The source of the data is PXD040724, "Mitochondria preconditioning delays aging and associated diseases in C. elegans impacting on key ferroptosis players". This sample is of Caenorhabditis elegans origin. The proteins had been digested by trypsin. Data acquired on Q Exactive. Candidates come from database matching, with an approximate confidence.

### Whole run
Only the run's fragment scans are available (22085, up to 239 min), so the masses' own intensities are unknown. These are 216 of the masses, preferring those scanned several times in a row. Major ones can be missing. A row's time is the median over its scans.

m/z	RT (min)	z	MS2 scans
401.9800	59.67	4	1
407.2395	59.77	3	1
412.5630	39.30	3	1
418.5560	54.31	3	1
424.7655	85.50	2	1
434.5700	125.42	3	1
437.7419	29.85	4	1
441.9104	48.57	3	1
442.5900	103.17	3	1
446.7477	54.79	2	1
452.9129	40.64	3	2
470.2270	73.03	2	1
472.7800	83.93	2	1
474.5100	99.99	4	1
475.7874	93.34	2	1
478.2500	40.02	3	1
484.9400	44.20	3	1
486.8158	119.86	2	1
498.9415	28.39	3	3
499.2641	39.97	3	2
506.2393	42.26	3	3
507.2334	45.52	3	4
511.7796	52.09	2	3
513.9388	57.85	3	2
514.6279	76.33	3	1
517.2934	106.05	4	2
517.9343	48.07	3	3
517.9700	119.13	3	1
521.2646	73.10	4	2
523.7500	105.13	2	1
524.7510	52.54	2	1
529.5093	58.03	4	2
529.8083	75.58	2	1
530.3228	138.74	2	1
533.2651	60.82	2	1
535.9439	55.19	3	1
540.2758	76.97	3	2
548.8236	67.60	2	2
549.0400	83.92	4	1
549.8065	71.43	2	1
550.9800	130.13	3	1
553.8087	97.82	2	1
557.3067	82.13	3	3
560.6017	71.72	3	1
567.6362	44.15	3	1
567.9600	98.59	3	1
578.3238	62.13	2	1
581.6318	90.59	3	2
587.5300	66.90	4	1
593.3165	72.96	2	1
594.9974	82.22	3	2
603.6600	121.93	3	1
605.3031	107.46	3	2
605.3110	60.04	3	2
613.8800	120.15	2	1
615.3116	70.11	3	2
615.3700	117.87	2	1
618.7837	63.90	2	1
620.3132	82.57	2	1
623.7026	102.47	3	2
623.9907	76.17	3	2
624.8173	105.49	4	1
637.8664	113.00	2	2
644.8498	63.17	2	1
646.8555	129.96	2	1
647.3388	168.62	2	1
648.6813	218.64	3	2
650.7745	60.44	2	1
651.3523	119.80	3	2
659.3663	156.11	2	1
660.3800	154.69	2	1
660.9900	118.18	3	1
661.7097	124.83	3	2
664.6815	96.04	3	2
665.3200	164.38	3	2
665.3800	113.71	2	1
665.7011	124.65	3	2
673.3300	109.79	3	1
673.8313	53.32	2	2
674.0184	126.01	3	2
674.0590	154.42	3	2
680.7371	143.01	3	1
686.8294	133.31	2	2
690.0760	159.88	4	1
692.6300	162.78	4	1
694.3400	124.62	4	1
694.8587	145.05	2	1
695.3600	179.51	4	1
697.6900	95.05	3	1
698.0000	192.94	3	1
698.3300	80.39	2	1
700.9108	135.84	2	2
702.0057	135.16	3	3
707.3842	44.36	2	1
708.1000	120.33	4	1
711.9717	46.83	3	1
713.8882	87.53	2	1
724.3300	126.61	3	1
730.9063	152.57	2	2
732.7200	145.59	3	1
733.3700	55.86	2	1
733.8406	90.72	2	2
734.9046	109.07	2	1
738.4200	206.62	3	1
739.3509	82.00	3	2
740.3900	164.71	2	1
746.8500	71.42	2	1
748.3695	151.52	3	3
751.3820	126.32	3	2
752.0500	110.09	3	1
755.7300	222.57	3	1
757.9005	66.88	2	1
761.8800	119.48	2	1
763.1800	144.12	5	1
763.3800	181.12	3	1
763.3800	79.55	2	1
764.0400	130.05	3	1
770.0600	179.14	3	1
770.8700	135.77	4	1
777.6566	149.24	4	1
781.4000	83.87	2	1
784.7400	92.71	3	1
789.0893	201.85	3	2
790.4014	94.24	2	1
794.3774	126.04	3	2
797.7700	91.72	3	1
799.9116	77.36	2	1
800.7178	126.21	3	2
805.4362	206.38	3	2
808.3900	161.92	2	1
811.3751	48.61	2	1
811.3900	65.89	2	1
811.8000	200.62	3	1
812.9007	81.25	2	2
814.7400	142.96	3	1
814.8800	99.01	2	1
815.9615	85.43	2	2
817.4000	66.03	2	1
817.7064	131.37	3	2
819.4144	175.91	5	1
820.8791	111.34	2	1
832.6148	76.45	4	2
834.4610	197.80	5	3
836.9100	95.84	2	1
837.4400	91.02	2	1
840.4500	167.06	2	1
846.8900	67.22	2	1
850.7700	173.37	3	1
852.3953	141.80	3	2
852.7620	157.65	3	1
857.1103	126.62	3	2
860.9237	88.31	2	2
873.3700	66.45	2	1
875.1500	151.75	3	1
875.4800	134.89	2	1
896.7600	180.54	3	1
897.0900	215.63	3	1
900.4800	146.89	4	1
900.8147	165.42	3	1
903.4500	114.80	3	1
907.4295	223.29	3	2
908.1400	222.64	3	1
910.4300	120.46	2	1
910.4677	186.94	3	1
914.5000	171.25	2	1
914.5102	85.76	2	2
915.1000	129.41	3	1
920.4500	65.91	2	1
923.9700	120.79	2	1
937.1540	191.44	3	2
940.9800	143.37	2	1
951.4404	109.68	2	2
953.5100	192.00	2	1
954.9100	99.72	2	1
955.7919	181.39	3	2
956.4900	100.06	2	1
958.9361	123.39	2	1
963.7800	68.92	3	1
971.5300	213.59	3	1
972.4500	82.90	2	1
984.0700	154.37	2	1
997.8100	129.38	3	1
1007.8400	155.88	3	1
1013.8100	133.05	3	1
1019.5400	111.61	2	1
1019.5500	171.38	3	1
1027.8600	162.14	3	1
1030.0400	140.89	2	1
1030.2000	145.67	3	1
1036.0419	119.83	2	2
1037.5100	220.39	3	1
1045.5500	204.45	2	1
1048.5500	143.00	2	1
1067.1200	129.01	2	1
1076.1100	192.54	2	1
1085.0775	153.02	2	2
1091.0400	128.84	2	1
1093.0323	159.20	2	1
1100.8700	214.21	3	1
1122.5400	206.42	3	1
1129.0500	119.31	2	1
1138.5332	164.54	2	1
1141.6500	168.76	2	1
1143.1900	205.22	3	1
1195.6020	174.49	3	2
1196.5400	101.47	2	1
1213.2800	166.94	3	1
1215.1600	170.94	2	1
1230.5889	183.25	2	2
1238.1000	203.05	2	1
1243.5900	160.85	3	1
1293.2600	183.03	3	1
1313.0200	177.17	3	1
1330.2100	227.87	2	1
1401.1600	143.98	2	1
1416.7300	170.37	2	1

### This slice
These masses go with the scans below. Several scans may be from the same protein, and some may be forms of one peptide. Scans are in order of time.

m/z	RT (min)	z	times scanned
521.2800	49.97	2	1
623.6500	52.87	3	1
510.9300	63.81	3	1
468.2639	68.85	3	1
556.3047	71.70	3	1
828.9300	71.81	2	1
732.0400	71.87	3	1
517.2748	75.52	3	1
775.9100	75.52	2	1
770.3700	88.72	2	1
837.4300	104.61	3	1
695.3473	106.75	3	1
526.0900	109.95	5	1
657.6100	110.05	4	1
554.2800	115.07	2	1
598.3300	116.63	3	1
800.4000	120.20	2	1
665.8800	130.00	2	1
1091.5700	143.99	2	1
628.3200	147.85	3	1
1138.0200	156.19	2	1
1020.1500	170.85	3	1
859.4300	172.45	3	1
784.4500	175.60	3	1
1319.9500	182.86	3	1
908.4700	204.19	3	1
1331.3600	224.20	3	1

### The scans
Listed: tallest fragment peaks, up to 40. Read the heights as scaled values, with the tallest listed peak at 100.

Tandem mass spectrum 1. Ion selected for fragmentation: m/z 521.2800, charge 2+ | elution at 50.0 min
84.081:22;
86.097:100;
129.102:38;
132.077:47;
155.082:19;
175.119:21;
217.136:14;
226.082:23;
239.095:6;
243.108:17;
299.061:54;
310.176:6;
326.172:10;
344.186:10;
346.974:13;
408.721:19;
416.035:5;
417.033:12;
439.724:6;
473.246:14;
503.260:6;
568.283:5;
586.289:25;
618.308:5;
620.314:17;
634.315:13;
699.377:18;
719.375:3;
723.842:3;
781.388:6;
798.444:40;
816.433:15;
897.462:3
Top hit: GPAPVFPNSR
Assignment confidence: near certain
Matched peaks: {"b(2)": 155.08, "y(1)": 175.12, "y(7)^2": 408.72, "y(4)": 473.25, "y(5)": 620.31, "y(6)": 719.38, "y(7)": 816.43}

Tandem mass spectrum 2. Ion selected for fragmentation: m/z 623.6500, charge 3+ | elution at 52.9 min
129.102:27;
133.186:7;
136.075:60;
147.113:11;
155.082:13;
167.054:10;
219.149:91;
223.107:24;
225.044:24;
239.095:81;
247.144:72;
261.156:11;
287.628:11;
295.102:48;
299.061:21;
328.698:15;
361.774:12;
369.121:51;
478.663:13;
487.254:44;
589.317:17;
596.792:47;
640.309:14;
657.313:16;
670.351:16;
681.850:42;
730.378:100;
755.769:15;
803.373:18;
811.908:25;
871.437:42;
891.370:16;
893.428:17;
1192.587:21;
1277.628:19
Top hit: VFYPGLPSHPQHQYAK
Assignment confidence: very likely
Matched peaks: {"y(1)-18": 129.10, "imm Y": 136.08, "y(1)": 147.11, "internal PG": 155.08, "a(2)": 219.15, "b(2)": 247.14, "y(13)^3": 487.25, "y(10)^2": 596.79, "y(12)^2": 681.85, "y(13)^2": 730.38, "y(14)^2": 811.91, "y(7)": 871.44, "y(10)": 1192.59}

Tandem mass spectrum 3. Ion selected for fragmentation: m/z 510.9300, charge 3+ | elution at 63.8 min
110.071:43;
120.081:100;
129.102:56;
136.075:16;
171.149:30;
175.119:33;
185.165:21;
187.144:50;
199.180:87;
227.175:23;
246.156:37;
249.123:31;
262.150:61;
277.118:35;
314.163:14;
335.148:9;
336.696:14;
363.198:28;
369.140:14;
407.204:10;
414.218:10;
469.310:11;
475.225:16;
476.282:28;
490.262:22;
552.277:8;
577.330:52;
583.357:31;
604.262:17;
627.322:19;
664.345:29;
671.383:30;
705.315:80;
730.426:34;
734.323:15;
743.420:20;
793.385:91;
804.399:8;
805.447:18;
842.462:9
Top hit: LGEKFESLHLDSR
Assignment confidence: likely
Also possible: LVQSMMLTHEVSR [long shot]
More than one peptide fits the precursor and some of the fragments.
Matched peaks for the leading candidate: {"imm H": 110.07, "imm F": 120.08, "y(1)": 175.12, "y(2)": 262.15, "y(5)^2": 314.16, "y(7)^2": 414.22, "y(4)": 490.26, "y(9)^2": 552.28, "y(5)": 627.32}

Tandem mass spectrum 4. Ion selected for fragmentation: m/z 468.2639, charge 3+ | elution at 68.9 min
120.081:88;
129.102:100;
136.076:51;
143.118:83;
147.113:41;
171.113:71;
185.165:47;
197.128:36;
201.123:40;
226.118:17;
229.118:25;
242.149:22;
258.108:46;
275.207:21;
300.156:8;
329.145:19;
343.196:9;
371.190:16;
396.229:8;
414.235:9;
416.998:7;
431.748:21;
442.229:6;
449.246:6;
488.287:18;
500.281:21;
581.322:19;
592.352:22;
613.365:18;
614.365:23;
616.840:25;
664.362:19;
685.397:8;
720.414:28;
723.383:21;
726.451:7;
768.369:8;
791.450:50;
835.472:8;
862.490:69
Top hit: VAAADIAAQAAFKR
Assignment confidence: near certain
Matched peaks: {"imm F": 120.08, "a(2)": 143.12, "b(2)": 171.11, "internal DI-28": 201.12, "internal DI": 229.12, "b(3)": 242.15, "internal AAD": 258.11, "internal ADI": 300.16, "internal AAAD": 329.15, "internal AADI": 371.19, "y(7)^2": 396.23, "y(8)^2": 431.75, "y(9)^2": 488.29, "y(11)^2": 581.32, "y(5)": 592.35, "y(12)^2": 616.84, "y(6)": 720.41, "y(7)": 791.45, "y(8)": 862.49}

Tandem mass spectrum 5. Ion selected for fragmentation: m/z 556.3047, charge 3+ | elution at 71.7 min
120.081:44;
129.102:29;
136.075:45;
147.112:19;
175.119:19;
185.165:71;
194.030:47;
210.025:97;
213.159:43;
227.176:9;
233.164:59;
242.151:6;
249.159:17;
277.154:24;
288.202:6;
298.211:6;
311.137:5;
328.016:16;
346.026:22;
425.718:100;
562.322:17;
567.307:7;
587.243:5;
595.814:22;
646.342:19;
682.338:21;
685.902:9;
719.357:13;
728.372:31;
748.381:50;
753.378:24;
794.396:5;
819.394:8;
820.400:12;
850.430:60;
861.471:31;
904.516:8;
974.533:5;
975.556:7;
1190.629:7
Top hit: VLYTSELLGEHHIR
Assignment confidence: near certain
Matched peaks: {"imm Y": 136.08, "y(1)": 175.12, "a(2)": 185.17, "b(2)": 213.16, "y(2)": 288.20, "y(4)": 562.32, "y(10)^2": 595.81, "y(11)^2": 646.34, "y(12)-17^2": 719.36, "y(6)": 748.38, "y(7)": 861.47, "y(10)": 1190.63}

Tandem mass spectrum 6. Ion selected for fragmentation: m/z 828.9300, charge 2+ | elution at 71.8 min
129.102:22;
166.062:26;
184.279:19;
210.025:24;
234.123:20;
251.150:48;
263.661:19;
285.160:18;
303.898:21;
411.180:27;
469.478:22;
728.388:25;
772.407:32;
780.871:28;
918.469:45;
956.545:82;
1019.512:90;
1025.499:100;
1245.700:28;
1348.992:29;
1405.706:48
Top hit: unidentified

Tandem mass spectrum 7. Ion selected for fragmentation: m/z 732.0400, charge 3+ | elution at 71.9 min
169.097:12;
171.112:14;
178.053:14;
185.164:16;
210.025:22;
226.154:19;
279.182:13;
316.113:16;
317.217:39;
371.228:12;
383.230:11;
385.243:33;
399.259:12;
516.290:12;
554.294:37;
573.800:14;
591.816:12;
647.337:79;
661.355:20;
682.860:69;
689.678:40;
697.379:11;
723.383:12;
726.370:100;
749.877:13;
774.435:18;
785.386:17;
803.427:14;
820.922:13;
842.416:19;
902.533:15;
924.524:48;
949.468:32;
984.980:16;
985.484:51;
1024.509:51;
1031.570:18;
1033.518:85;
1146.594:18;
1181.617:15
Top hit: KPATLDANSDEQTLRPYFK
Assignment confidence: near certain
Matched peaks: {"internal PA": 169.10, "b(2)": 226.15, "b(3)-18": 279.18, "internal PATL": 383.23, "y(4)": 554.29, "b(7)": 697.38, "prec-17^3": 726.37, "b(15)^2": 820.92, "y(14)^2": 842.42, "y(7)": 924.52, "y(16)^2": 949.47, "y(17)^2": 984.98, "b(18)^2": 1024.51, "y(18)^2": 1033.52, "y(9)": 1181.62}
Probably co-isolated: VAFDEKLTQDGLK, 2+, precursor 732.39. Ions: b(2) 171.11, y(3) 317.22, y(7) 774.44, b(7) 803.43, y(9) 1031.57, y(10) 1146.59

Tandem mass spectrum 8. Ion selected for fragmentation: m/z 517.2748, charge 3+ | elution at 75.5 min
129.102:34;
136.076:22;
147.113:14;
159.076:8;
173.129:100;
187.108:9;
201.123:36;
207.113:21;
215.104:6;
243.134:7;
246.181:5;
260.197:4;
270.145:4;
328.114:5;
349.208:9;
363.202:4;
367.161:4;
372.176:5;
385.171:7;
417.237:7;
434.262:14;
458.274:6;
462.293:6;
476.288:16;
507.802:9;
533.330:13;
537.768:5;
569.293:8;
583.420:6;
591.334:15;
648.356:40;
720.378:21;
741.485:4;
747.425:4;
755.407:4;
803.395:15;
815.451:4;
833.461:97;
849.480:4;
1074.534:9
Top hit: AYKLPDDVDVSTVK
Assignment confidence: near certain
Matched peaks: {"y(1)-18": 129.10, "imm Y": 136.08, "y(1)": 147.11, "a(2)": 207.11, "y(2)": 246.18, "internal PDD": 328.11, "b(3)": 363.20, "y(4)-17": 417.24, "y(4)": 434.26, "b(4)-18": 458.27, "b(4)": 476.29, "y(5)": 533.33, "y(10)^2": 537.77, "y(6)": 648.36, "y(7)": 747.43, "b(7)": 803.40, "y(10)": 1074.53}

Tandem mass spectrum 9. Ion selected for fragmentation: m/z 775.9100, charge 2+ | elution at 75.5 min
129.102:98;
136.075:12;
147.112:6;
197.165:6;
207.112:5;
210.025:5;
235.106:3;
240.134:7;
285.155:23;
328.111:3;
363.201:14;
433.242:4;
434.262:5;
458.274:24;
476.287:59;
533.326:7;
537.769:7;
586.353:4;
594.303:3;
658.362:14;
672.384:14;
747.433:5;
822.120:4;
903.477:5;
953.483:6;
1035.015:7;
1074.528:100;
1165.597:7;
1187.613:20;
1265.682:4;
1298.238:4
Top hit: AYKLPDDVDVSTVK selected as M+1
Assignment confidence: near certain
Matched peaks: {"y(1)-18": 129.10, "imm Y": 136.08, "y(1)": 147.11, "a(2)": 207.11, "b(2)": 235.11, "internal PDD": 328.11, "b(3)": 363.20, "y(4)": 434.26, "b(4)-18": 458.27, "b(4)": 476.29, "y(5)": 533.33, "y(10)^2": 537.77, "y(11)^2": 594.30, "y(12)^2": 658.36, "y(7)": 747.43, "y(10)": 1074.53, "y(11)": 1187.61}

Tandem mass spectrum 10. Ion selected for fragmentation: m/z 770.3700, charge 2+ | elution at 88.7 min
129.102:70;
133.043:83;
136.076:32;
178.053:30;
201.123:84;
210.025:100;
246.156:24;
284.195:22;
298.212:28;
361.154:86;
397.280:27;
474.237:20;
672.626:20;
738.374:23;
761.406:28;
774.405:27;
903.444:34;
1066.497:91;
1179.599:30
Top hit: SLC(+57.02)IYETNAIEAR
Assignment confidence: very likely
Matched peaks: {"imm C(cam)": 133.04, "imm Y": 136.08, "b(2)": 201.12, "y(2)": 246.16, "b(3)": 361.15, "b(4)": 474.24, "y(7)": 774.41, "y(8)": 903.44, "y(10)": 1179.60}

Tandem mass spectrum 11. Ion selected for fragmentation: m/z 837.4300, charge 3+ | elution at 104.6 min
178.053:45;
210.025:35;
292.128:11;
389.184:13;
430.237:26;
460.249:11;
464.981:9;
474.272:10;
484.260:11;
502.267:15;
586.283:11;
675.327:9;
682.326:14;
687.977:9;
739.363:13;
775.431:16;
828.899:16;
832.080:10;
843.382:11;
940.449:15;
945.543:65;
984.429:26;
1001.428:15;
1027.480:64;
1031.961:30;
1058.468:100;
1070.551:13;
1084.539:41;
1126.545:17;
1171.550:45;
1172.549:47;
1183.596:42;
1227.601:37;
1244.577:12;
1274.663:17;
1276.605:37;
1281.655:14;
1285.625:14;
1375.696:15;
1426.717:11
Top hit: YIGGHTDVIAGVVTVSSYDNWKK selected as M+1
Assignment confidence: very likely
Matched peaks: {"y(7)": 940.45, "y(8)": 1027.48, "b(11)": 1084.54, "y(9)": 1126.55, "b(12)": 1183.60, "y(10)": 1227.60}

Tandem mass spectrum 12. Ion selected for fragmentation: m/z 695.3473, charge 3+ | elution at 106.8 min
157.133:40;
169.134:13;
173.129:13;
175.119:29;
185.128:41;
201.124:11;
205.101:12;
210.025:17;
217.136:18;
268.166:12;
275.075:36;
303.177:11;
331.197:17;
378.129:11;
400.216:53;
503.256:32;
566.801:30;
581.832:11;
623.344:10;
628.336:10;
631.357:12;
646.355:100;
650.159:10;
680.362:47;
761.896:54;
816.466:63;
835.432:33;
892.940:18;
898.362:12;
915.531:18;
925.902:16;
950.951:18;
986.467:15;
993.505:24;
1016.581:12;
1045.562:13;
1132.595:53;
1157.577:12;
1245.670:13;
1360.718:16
Top hit: LADDFYNLSTAELKAEQR
Assignment confidence: near certain
Matched peaks: {"a(2)": 157.13, "internal LS-28": 173.13, "y(1)": 175.12, "b(2)": 185.13, "internal LS": 201.12, "y(2)": 303.18, "internal DDF": 378.13, "y(4)": 503.26, "y(10)^2": 566.80, "y(11)^2": 623.34, "y(5)": 631.36, "y(12)^2": 680.36, "y(13)^2": 761.90, "y(14)^2": 835.43, "y(15)^2": 892.94, "y(9)": 1045.56, "y(10)": 1132.60, "y(11)": 1245.67}

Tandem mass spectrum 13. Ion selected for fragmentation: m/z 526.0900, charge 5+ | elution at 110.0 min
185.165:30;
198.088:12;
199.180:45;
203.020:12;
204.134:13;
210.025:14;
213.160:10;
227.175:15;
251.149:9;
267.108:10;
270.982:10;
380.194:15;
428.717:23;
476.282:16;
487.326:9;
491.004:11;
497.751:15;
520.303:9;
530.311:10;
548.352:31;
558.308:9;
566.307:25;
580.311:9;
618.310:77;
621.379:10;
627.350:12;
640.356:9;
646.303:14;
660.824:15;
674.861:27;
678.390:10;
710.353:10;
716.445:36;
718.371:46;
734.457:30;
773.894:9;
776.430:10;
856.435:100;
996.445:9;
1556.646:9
Top hit: LIIHAVSLGGTESLIEHPLSMSHGK
Assignment confidence: very likely
Matched peaks: {"a(2)": 199.18, "y(2)": 204.13, "b(2)": 227.18, "internal IH": 251.15, "internal EH": 267.11, "y(7)^2": 380.19, "y(8)^2": 428.72, "b(5)": 548.35, "y(11)^2": 618.31, "y(6)": 646.30, "y(12)^2": 674.86, "b(7)-18": 716.45, "y(13)^2": 718.37, "b(7)": 734.46, "y(14)-18^2": 773.89, "y(8)": 856.44}

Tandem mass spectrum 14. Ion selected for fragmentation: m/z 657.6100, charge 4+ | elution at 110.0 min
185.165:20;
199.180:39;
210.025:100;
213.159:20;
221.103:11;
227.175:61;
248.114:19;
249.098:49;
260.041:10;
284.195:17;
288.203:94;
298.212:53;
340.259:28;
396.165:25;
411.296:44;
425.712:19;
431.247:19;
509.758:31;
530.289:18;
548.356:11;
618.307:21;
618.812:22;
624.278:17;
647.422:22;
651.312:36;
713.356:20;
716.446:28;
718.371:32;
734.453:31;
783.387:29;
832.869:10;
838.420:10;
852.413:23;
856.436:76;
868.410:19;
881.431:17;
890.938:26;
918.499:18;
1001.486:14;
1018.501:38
Top hit: LIIHAVSLGGTESLIEHPLSMSHGK selected as M+1
Assignment confidence: very likely
Matched peaks: {"a(2)": 199.18, "b(2)": 227.18, "b(3)": 340.26, "b(5)": 548.36, "y(11)^2": 618.31, "y(11)^2 13C": 618.81, "b(6)": 647.42, "b(7)-18": 716.45, "y(13)^2": 718.37, "b(7)": 734.45, "y(8)-18": 838.42, "y(8)": 856.44, "y(17)-18^2": 881.43}

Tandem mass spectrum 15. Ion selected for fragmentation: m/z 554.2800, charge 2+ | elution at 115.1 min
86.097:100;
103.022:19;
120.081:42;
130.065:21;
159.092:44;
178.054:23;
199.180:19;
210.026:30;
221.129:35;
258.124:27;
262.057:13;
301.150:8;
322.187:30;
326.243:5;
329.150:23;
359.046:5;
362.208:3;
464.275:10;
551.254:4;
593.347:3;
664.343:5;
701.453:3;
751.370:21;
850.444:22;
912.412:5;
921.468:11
Top hit: WAVSLNDFR
Assignment confidence: near certain
Matched peaks: {"imm L/I": 86.10, "imm F": 120.08, "imm W": 159.09, "b(2)": 258.12, "y(2)": 322.19, "y(4)": 551.25, "y(5)": 664.34, "y(6)": 751.37, "y(7)": 850.44, "y(8)": 921.47}

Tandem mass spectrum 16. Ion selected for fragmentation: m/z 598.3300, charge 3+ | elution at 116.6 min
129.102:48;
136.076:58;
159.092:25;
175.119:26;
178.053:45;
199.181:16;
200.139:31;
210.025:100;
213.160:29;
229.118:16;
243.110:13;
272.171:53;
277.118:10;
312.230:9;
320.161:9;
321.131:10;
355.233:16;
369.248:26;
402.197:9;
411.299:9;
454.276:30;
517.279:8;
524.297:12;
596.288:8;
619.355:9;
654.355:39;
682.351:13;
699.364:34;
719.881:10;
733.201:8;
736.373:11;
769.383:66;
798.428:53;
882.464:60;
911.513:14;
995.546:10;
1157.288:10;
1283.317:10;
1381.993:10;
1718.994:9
Top hit: DLKLDNVLIDAEGHIK
Assignment confidence: very likely
Matched peaks: {"y(1)-18": 129.10, "b(2)": 229.12, "y(4)": 454.28, "y(6)": 654.36, "b(6)": 699.36, "y(7)": 769.38, "b(7)": 798.43, "y(8)": 882.46, "b(8)": 911.51, "y(9)": 995.55}

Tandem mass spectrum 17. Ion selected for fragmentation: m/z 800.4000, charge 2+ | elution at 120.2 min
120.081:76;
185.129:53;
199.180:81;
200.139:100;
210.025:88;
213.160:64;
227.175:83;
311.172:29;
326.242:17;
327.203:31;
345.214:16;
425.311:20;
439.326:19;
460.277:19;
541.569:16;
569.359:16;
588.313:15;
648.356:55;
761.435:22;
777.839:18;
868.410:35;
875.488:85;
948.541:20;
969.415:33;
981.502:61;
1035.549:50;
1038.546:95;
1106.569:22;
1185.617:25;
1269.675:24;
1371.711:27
Compared with scan 12, this peptide measures about 484.23 Da lighter. The peaks in common include that scan's b(2). Moved by the same mass: scan 12's y(10) to 648.36 (y(6) here), y(11) to 761.44 (y(7) here).
Top hit: LADDFYNLSTAELK
Assignment confidence: near certain
Matched peaks: {"imm F": 120.08, "b(2)": 185.13, "y(4)": 460.28, "y(6)": 648.36, "y(7)": 761.44, "y(8)": 875.49, "y(9)": 1038.55, "y(10)": 1185.62}

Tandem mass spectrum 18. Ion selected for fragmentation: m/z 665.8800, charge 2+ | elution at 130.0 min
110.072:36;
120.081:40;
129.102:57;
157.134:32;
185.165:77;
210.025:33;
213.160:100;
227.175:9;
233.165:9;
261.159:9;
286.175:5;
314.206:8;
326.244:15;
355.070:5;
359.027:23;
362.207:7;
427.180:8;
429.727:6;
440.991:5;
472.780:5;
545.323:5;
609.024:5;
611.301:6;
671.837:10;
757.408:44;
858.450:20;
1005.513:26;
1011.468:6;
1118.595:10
Top hit: VLLFTPDVDIAK
Assignment confidence: very likely
Matched peaks: {"imm F": 120.08, "y(1)-18": 129.10, "a(2)": 185.17, "b(2)": 213.16, "internal LL": 227.18, "internal LF-28": 233.17, "internal LF": 261.16, "y(3)-17": 314.21, "b(3)": 326.24, "internal LFT": 362.21, "internal PDVD": 427.18, "y(8)^2": 429.73, "y(5)": 545.32, "internal PDVDIA": 611.30, "y(7)": 757.41, "y(8)": 858.45, "y(9)": 1005.51, "y(10)": 1118.60}

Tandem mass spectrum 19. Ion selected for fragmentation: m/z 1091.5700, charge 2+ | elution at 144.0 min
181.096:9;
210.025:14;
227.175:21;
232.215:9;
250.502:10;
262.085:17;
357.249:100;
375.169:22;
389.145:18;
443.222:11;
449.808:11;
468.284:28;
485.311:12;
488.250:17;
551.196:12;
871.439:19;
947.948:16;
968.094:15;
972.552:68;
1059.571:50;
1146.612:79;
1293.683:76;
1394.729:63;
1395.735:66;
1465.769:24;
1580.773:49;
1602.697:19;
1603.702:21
Top hit: ILTC(+57.02)LDATFSSPYNIQPLK selected as M+1
Assignment confidence: near certain
Matched peaks: {"b(2)": 227.18, "internal TC(+57.02)": 262.09, "y(3)": 357.25, "internal LTC(+57.02)": 375.17, "y(4)-17": 468.28, "y(4)": 485.31, "b(4)": 488.25, "y(8)": 972.55, "y(9)": 1059.57, "y(10)": 1146.61, "y(11)": 1293.68, "y(12)": 1394.73, "y(12) 13C": 1395.74, "y(13)": 1465.77}

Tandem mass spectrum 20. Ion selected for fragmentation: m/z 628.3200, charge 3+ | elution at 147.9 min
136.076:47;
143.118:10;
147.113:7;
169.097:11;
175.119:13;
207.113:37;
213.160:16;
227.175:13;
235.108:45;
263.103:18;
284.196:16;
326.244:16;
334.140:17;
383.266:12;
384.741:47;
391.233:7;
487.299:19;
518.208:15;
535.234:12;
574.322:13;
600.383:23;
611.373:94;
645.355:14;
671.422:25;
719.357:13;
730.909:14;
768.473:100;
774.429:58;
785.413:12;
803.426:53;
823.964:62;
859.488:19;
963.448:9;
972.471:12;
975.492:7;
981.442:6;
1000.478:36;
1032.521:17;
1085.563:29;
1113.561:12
Top hit: QFAGMIAFDVGTAENAIK
Assignment confidence: very likely
Matched peaks: {"y(1)": 147.11, "b(5)-17": 518.21, "b(5)": 535.23, "y(5)": 574.32, "y(6)": 645.36, "b(7)": 719.36, "y(8)-18": 785.41, "y(8)": 803.43, "b(9)-18": 963.45, "b(9)": 981.44}

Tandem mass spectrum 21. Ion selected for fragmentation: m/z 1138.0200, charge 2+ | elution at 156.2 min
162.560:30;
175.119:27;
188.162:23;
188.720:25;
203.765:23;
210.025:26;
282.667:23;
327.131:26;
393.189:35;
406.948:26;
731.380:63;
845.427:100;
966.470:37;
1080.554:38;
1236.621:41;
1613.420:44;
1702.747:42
Top hit: IDQSEFDGFEYVNPLQMSR
Assignment confidence: very likely
Matched peaks: {"y(1)": 175.12, "y(3)": 393.19, "y(6)": 731.38, "y(7)": 845.43, "y(10)": 1236.62}

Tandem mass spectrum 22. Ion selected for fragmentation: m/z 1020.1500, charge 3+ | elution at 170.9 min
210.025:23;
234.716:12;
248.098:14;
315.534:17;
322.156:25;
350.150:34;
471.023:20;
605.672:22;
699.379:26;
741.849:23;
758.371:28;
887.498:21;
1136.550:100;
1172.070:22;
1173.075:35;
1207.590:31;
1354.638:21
Top hit: YWFFAAPVAQEAVEEELDVTQEDKSR selected as M+1
Assignment confidence: toss-up
Matched peaks: {"a(2)": 322.16, "b(2)": 350.15, "y(20)^2": 1136.55, "y(21)^2": 1172.07, "y(22)^2": 1207.59}

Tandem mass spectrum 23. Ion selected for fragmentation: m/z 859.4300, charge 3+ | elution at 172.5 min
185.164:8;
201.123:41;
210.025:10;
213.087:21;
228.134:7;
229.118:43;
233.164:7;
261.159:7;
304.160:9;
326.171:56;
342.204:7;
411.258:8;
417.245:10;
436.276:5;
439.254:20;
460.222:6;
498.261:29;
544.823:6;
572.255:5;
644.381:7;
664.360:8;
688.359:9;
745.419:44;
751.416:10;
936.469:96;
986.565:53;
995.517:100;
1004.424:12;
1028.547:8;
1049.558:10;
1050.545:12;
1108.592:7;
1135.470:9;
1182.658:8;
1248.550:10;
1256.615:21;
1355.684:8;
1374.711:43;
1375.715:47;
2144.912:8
Top hit: GMSDKDLEQMLENVQLTNILER
Assignment confidence: very likely
Matched peaks: {"y(2)": 304.16, "y(3)": 417.25, "y(5)": 644.38, "y(6)": 745.42, "y(8)": 986.57, "b(9)": 1004.42, "b(10)": 1135.47, "y(10)-17": 1182.66, "b(11)": 1248.55}
Probably co-isolated: IKAWIDTNDAGAVLIPFSGAFELK, 3+, precursor 859.46. Ions: y(6) 664.36, y(9) 995.52, b(12) 1256.62, b(13) 1355.68

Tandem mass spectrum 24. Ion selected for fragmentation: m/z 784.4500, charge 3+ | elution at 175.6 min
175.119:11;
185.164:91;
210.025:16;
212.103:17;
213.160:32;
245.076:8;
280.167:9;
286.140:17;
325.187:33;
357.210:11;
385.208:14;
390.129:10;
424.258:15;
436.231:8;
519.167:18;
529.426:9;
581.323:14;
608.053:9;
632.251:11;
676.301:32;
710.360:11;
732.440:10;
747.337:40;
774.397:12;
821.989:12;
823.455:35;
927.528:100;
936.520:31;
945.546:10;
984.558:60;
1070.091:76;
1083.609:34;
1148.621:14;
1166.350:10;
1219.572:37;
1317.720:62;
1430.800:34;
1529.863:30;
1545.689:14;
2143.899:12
Top hit: VIGDLPNIVIGISDDRLIGLMK
Assignment confidence: very likely
Matched peaks: {"a(2)": 185.16, "internal PN": 212.10, "b(2)": 213.16, "internal IGD": 286.14, "internal LPN": 325.19, "a(4)": 357.21, "b(4)": 385.21, "internal PNIV": 424.26, "y(15)^2": 821.99, "y(17)^2": 927.53, "y(8)": 945.55, "y(20)^2": 1070.09, "y(12)": 1317.72, "y(13)": 1430.80, "y(14)": 1529.86}

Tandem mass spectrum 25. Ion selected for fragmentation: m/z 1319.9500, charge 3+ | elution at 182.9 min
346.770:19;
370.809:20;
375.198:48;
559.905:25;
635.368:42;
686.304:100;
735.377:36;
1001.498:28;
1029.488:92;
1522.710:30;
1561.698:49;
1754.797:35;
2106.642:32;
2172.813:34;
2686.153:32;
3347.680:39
Top hit: DRNWNPFVFDNGVTLGQGWSNFDNQNSLNFVAER
Assignment confidence: toss-up
Matched peaks: {"y(3)": 375.20, "b(5)": 686.30, "y(6)": 735.38, "a(8)": 1001.50, "b(8)": 1029.49, "b(13)": 1561.70, "y(15)": 1754.80}

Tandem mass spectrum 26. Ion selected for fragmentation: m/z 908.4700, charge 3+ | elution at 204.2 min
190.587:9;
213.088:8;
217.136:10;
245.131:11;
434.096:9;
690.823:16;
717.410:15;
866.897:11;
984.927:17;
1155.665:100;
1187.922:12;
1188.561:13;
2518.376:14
Top hit: MIYFESIANPTMAVPDILGTIEVAK
Assignment confidence: toss-up
Matched peaks: {"internal PD": 213.09, "a(2)": 217.14, "b(2)": 245.13, "y(7)": 717.41, "y(11)": 1155.67}

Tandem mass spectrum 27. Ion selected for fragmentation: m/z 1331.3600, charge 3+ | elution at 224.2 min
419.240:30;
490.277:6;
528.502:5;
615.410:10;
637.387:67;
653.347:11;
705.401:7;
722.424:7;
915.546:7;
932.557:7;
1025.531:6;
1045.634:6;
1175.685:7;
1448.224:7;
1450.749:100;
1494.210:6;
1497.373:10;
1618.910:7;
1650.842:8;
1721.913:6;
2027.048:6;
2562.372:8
Top hit: not identified

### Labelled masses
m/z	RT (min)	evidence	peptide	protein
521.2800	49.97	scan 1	GPAPVFPNSR	AAA+ ATPase domain-containing protein (Q8MXF1)
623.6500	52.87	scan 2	VFYPGLPSHPQHQYAK	cbl-1
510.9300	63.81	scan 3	LGEKFESLHLDSR (uncertain)	cbl-1, if the peptide is right
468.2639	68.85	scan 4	VAAADIAAQAAFKR	ubxn-6
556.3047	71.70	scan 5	VLYTSELLGEHHIR	ubxn-6
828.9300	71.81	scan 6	unlabelled	-
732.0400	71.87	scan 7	KPATLDANSDEQTLRPYFK	AAA+ ATPase domain-containing protein (Q8MXF1)
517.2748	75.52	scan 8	AYKLPDDVDVSTVK	hsp-12.2
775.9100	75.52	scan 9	AYKLPDDVDVSTVK selected as M+1	hsp-12.2
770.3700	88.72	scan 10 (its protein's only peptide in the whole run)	SLC(+57.02)IYETNAIEAR	C49F8.3 (rests on one peptide)
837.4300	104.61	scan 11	YIGGHTDVIAGVVTVSSYDNWKK selected as M+1	cbl-1
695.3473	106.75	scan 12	LADDFYNLSTAELKAEQR	ubxn-6
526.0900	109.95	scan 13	LIIHAVSLGGTESLIEHPLSMSHGK	cbl-1
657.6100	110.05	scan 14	LIIHAVSLGGTESLIEHPLSMSHGK selected as M+1	cbl-1
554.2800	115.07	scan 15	WAVSLNDFR	pkc-3
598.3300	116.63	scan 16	DLKLDNVLIDAEGHIK	pkc-3
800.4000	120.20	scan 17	LADDFYNLSTAELK	ubxn-6
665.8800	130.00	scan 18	VLLFTPDVDIAK	vps-13a
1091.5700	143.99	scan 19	ILTC(+57.02)LDATFSSPYNIQPLK selected as M+1	cbl-1
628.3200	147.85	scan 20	QFAGMIAFDVGTAENAIK	cbl-1
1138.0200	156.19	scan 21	IDQSEFDGFEYVNPLQMSR	pkc-3
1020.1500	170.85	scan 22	YWFFAAPVAQEAVEEELDVTQEDKSR selected as M+1 (uncertain)	vps-13a, if the peptide is right
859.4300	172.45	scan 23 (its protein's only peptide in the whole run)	GMSDKDLEQMLENVQLTNILER	pmp-1 (rests on one peptide)
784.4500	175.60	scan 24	VIGDLPNIVIGISDDRLIGLMK	vps-13a
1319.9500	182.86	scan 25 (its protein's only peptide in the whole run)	DRNWNPFVFDNGVTLGQGWSNFDNQNSLNFVAER (uncertain)	clec-173, if the peptide is right (rests on one peptide)
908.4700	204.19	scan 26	MIYFESIANPTMAVPDILGTIEVAK (uncertain)	cbl-1, if the peptide is right
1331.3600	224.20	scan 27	unlabelled	-

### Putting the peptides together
- Scans 1 and 7: 2 peptides of AAA+ ATPase domain-containing protein (CELE_F56F11.4, Q8MXF1). These scans cover residues 23-51 of its 432 residues.
- Scans 2, 11, 13, 14, 19 and 20: 5 peptides of plant cystathionine gamma-synthase (cbl-1, O02215). These scans cover residues 237-255, 268-290, 344-359, 364-381 and 388-412 of its 451 residues. Scans 3 and 26 may belong here too.
- Scans 4, 5, 12 and 17: 4 peptides of UBX domain-containing protein 6 (ubxn-6, Q8WTJ4). These scans cover residues 50-63, 122-135 and 288-305 of its 437 residues.
- Scans 15, 16 and 21: 3 peptides of Protein kinase C-like 3 (pkc-3, Q19266). These scans cover residues 246-254, 377-392 and 575-593 of its 597 residues.
- Scans 18 and 24: 2 peptides of Vacuolar protein sorting-associated protein 13 (vps-13a, Q94010). These scans cover residues 753-774 and 2542-2553 of its 3212 residues. Scan 22 may belong here too.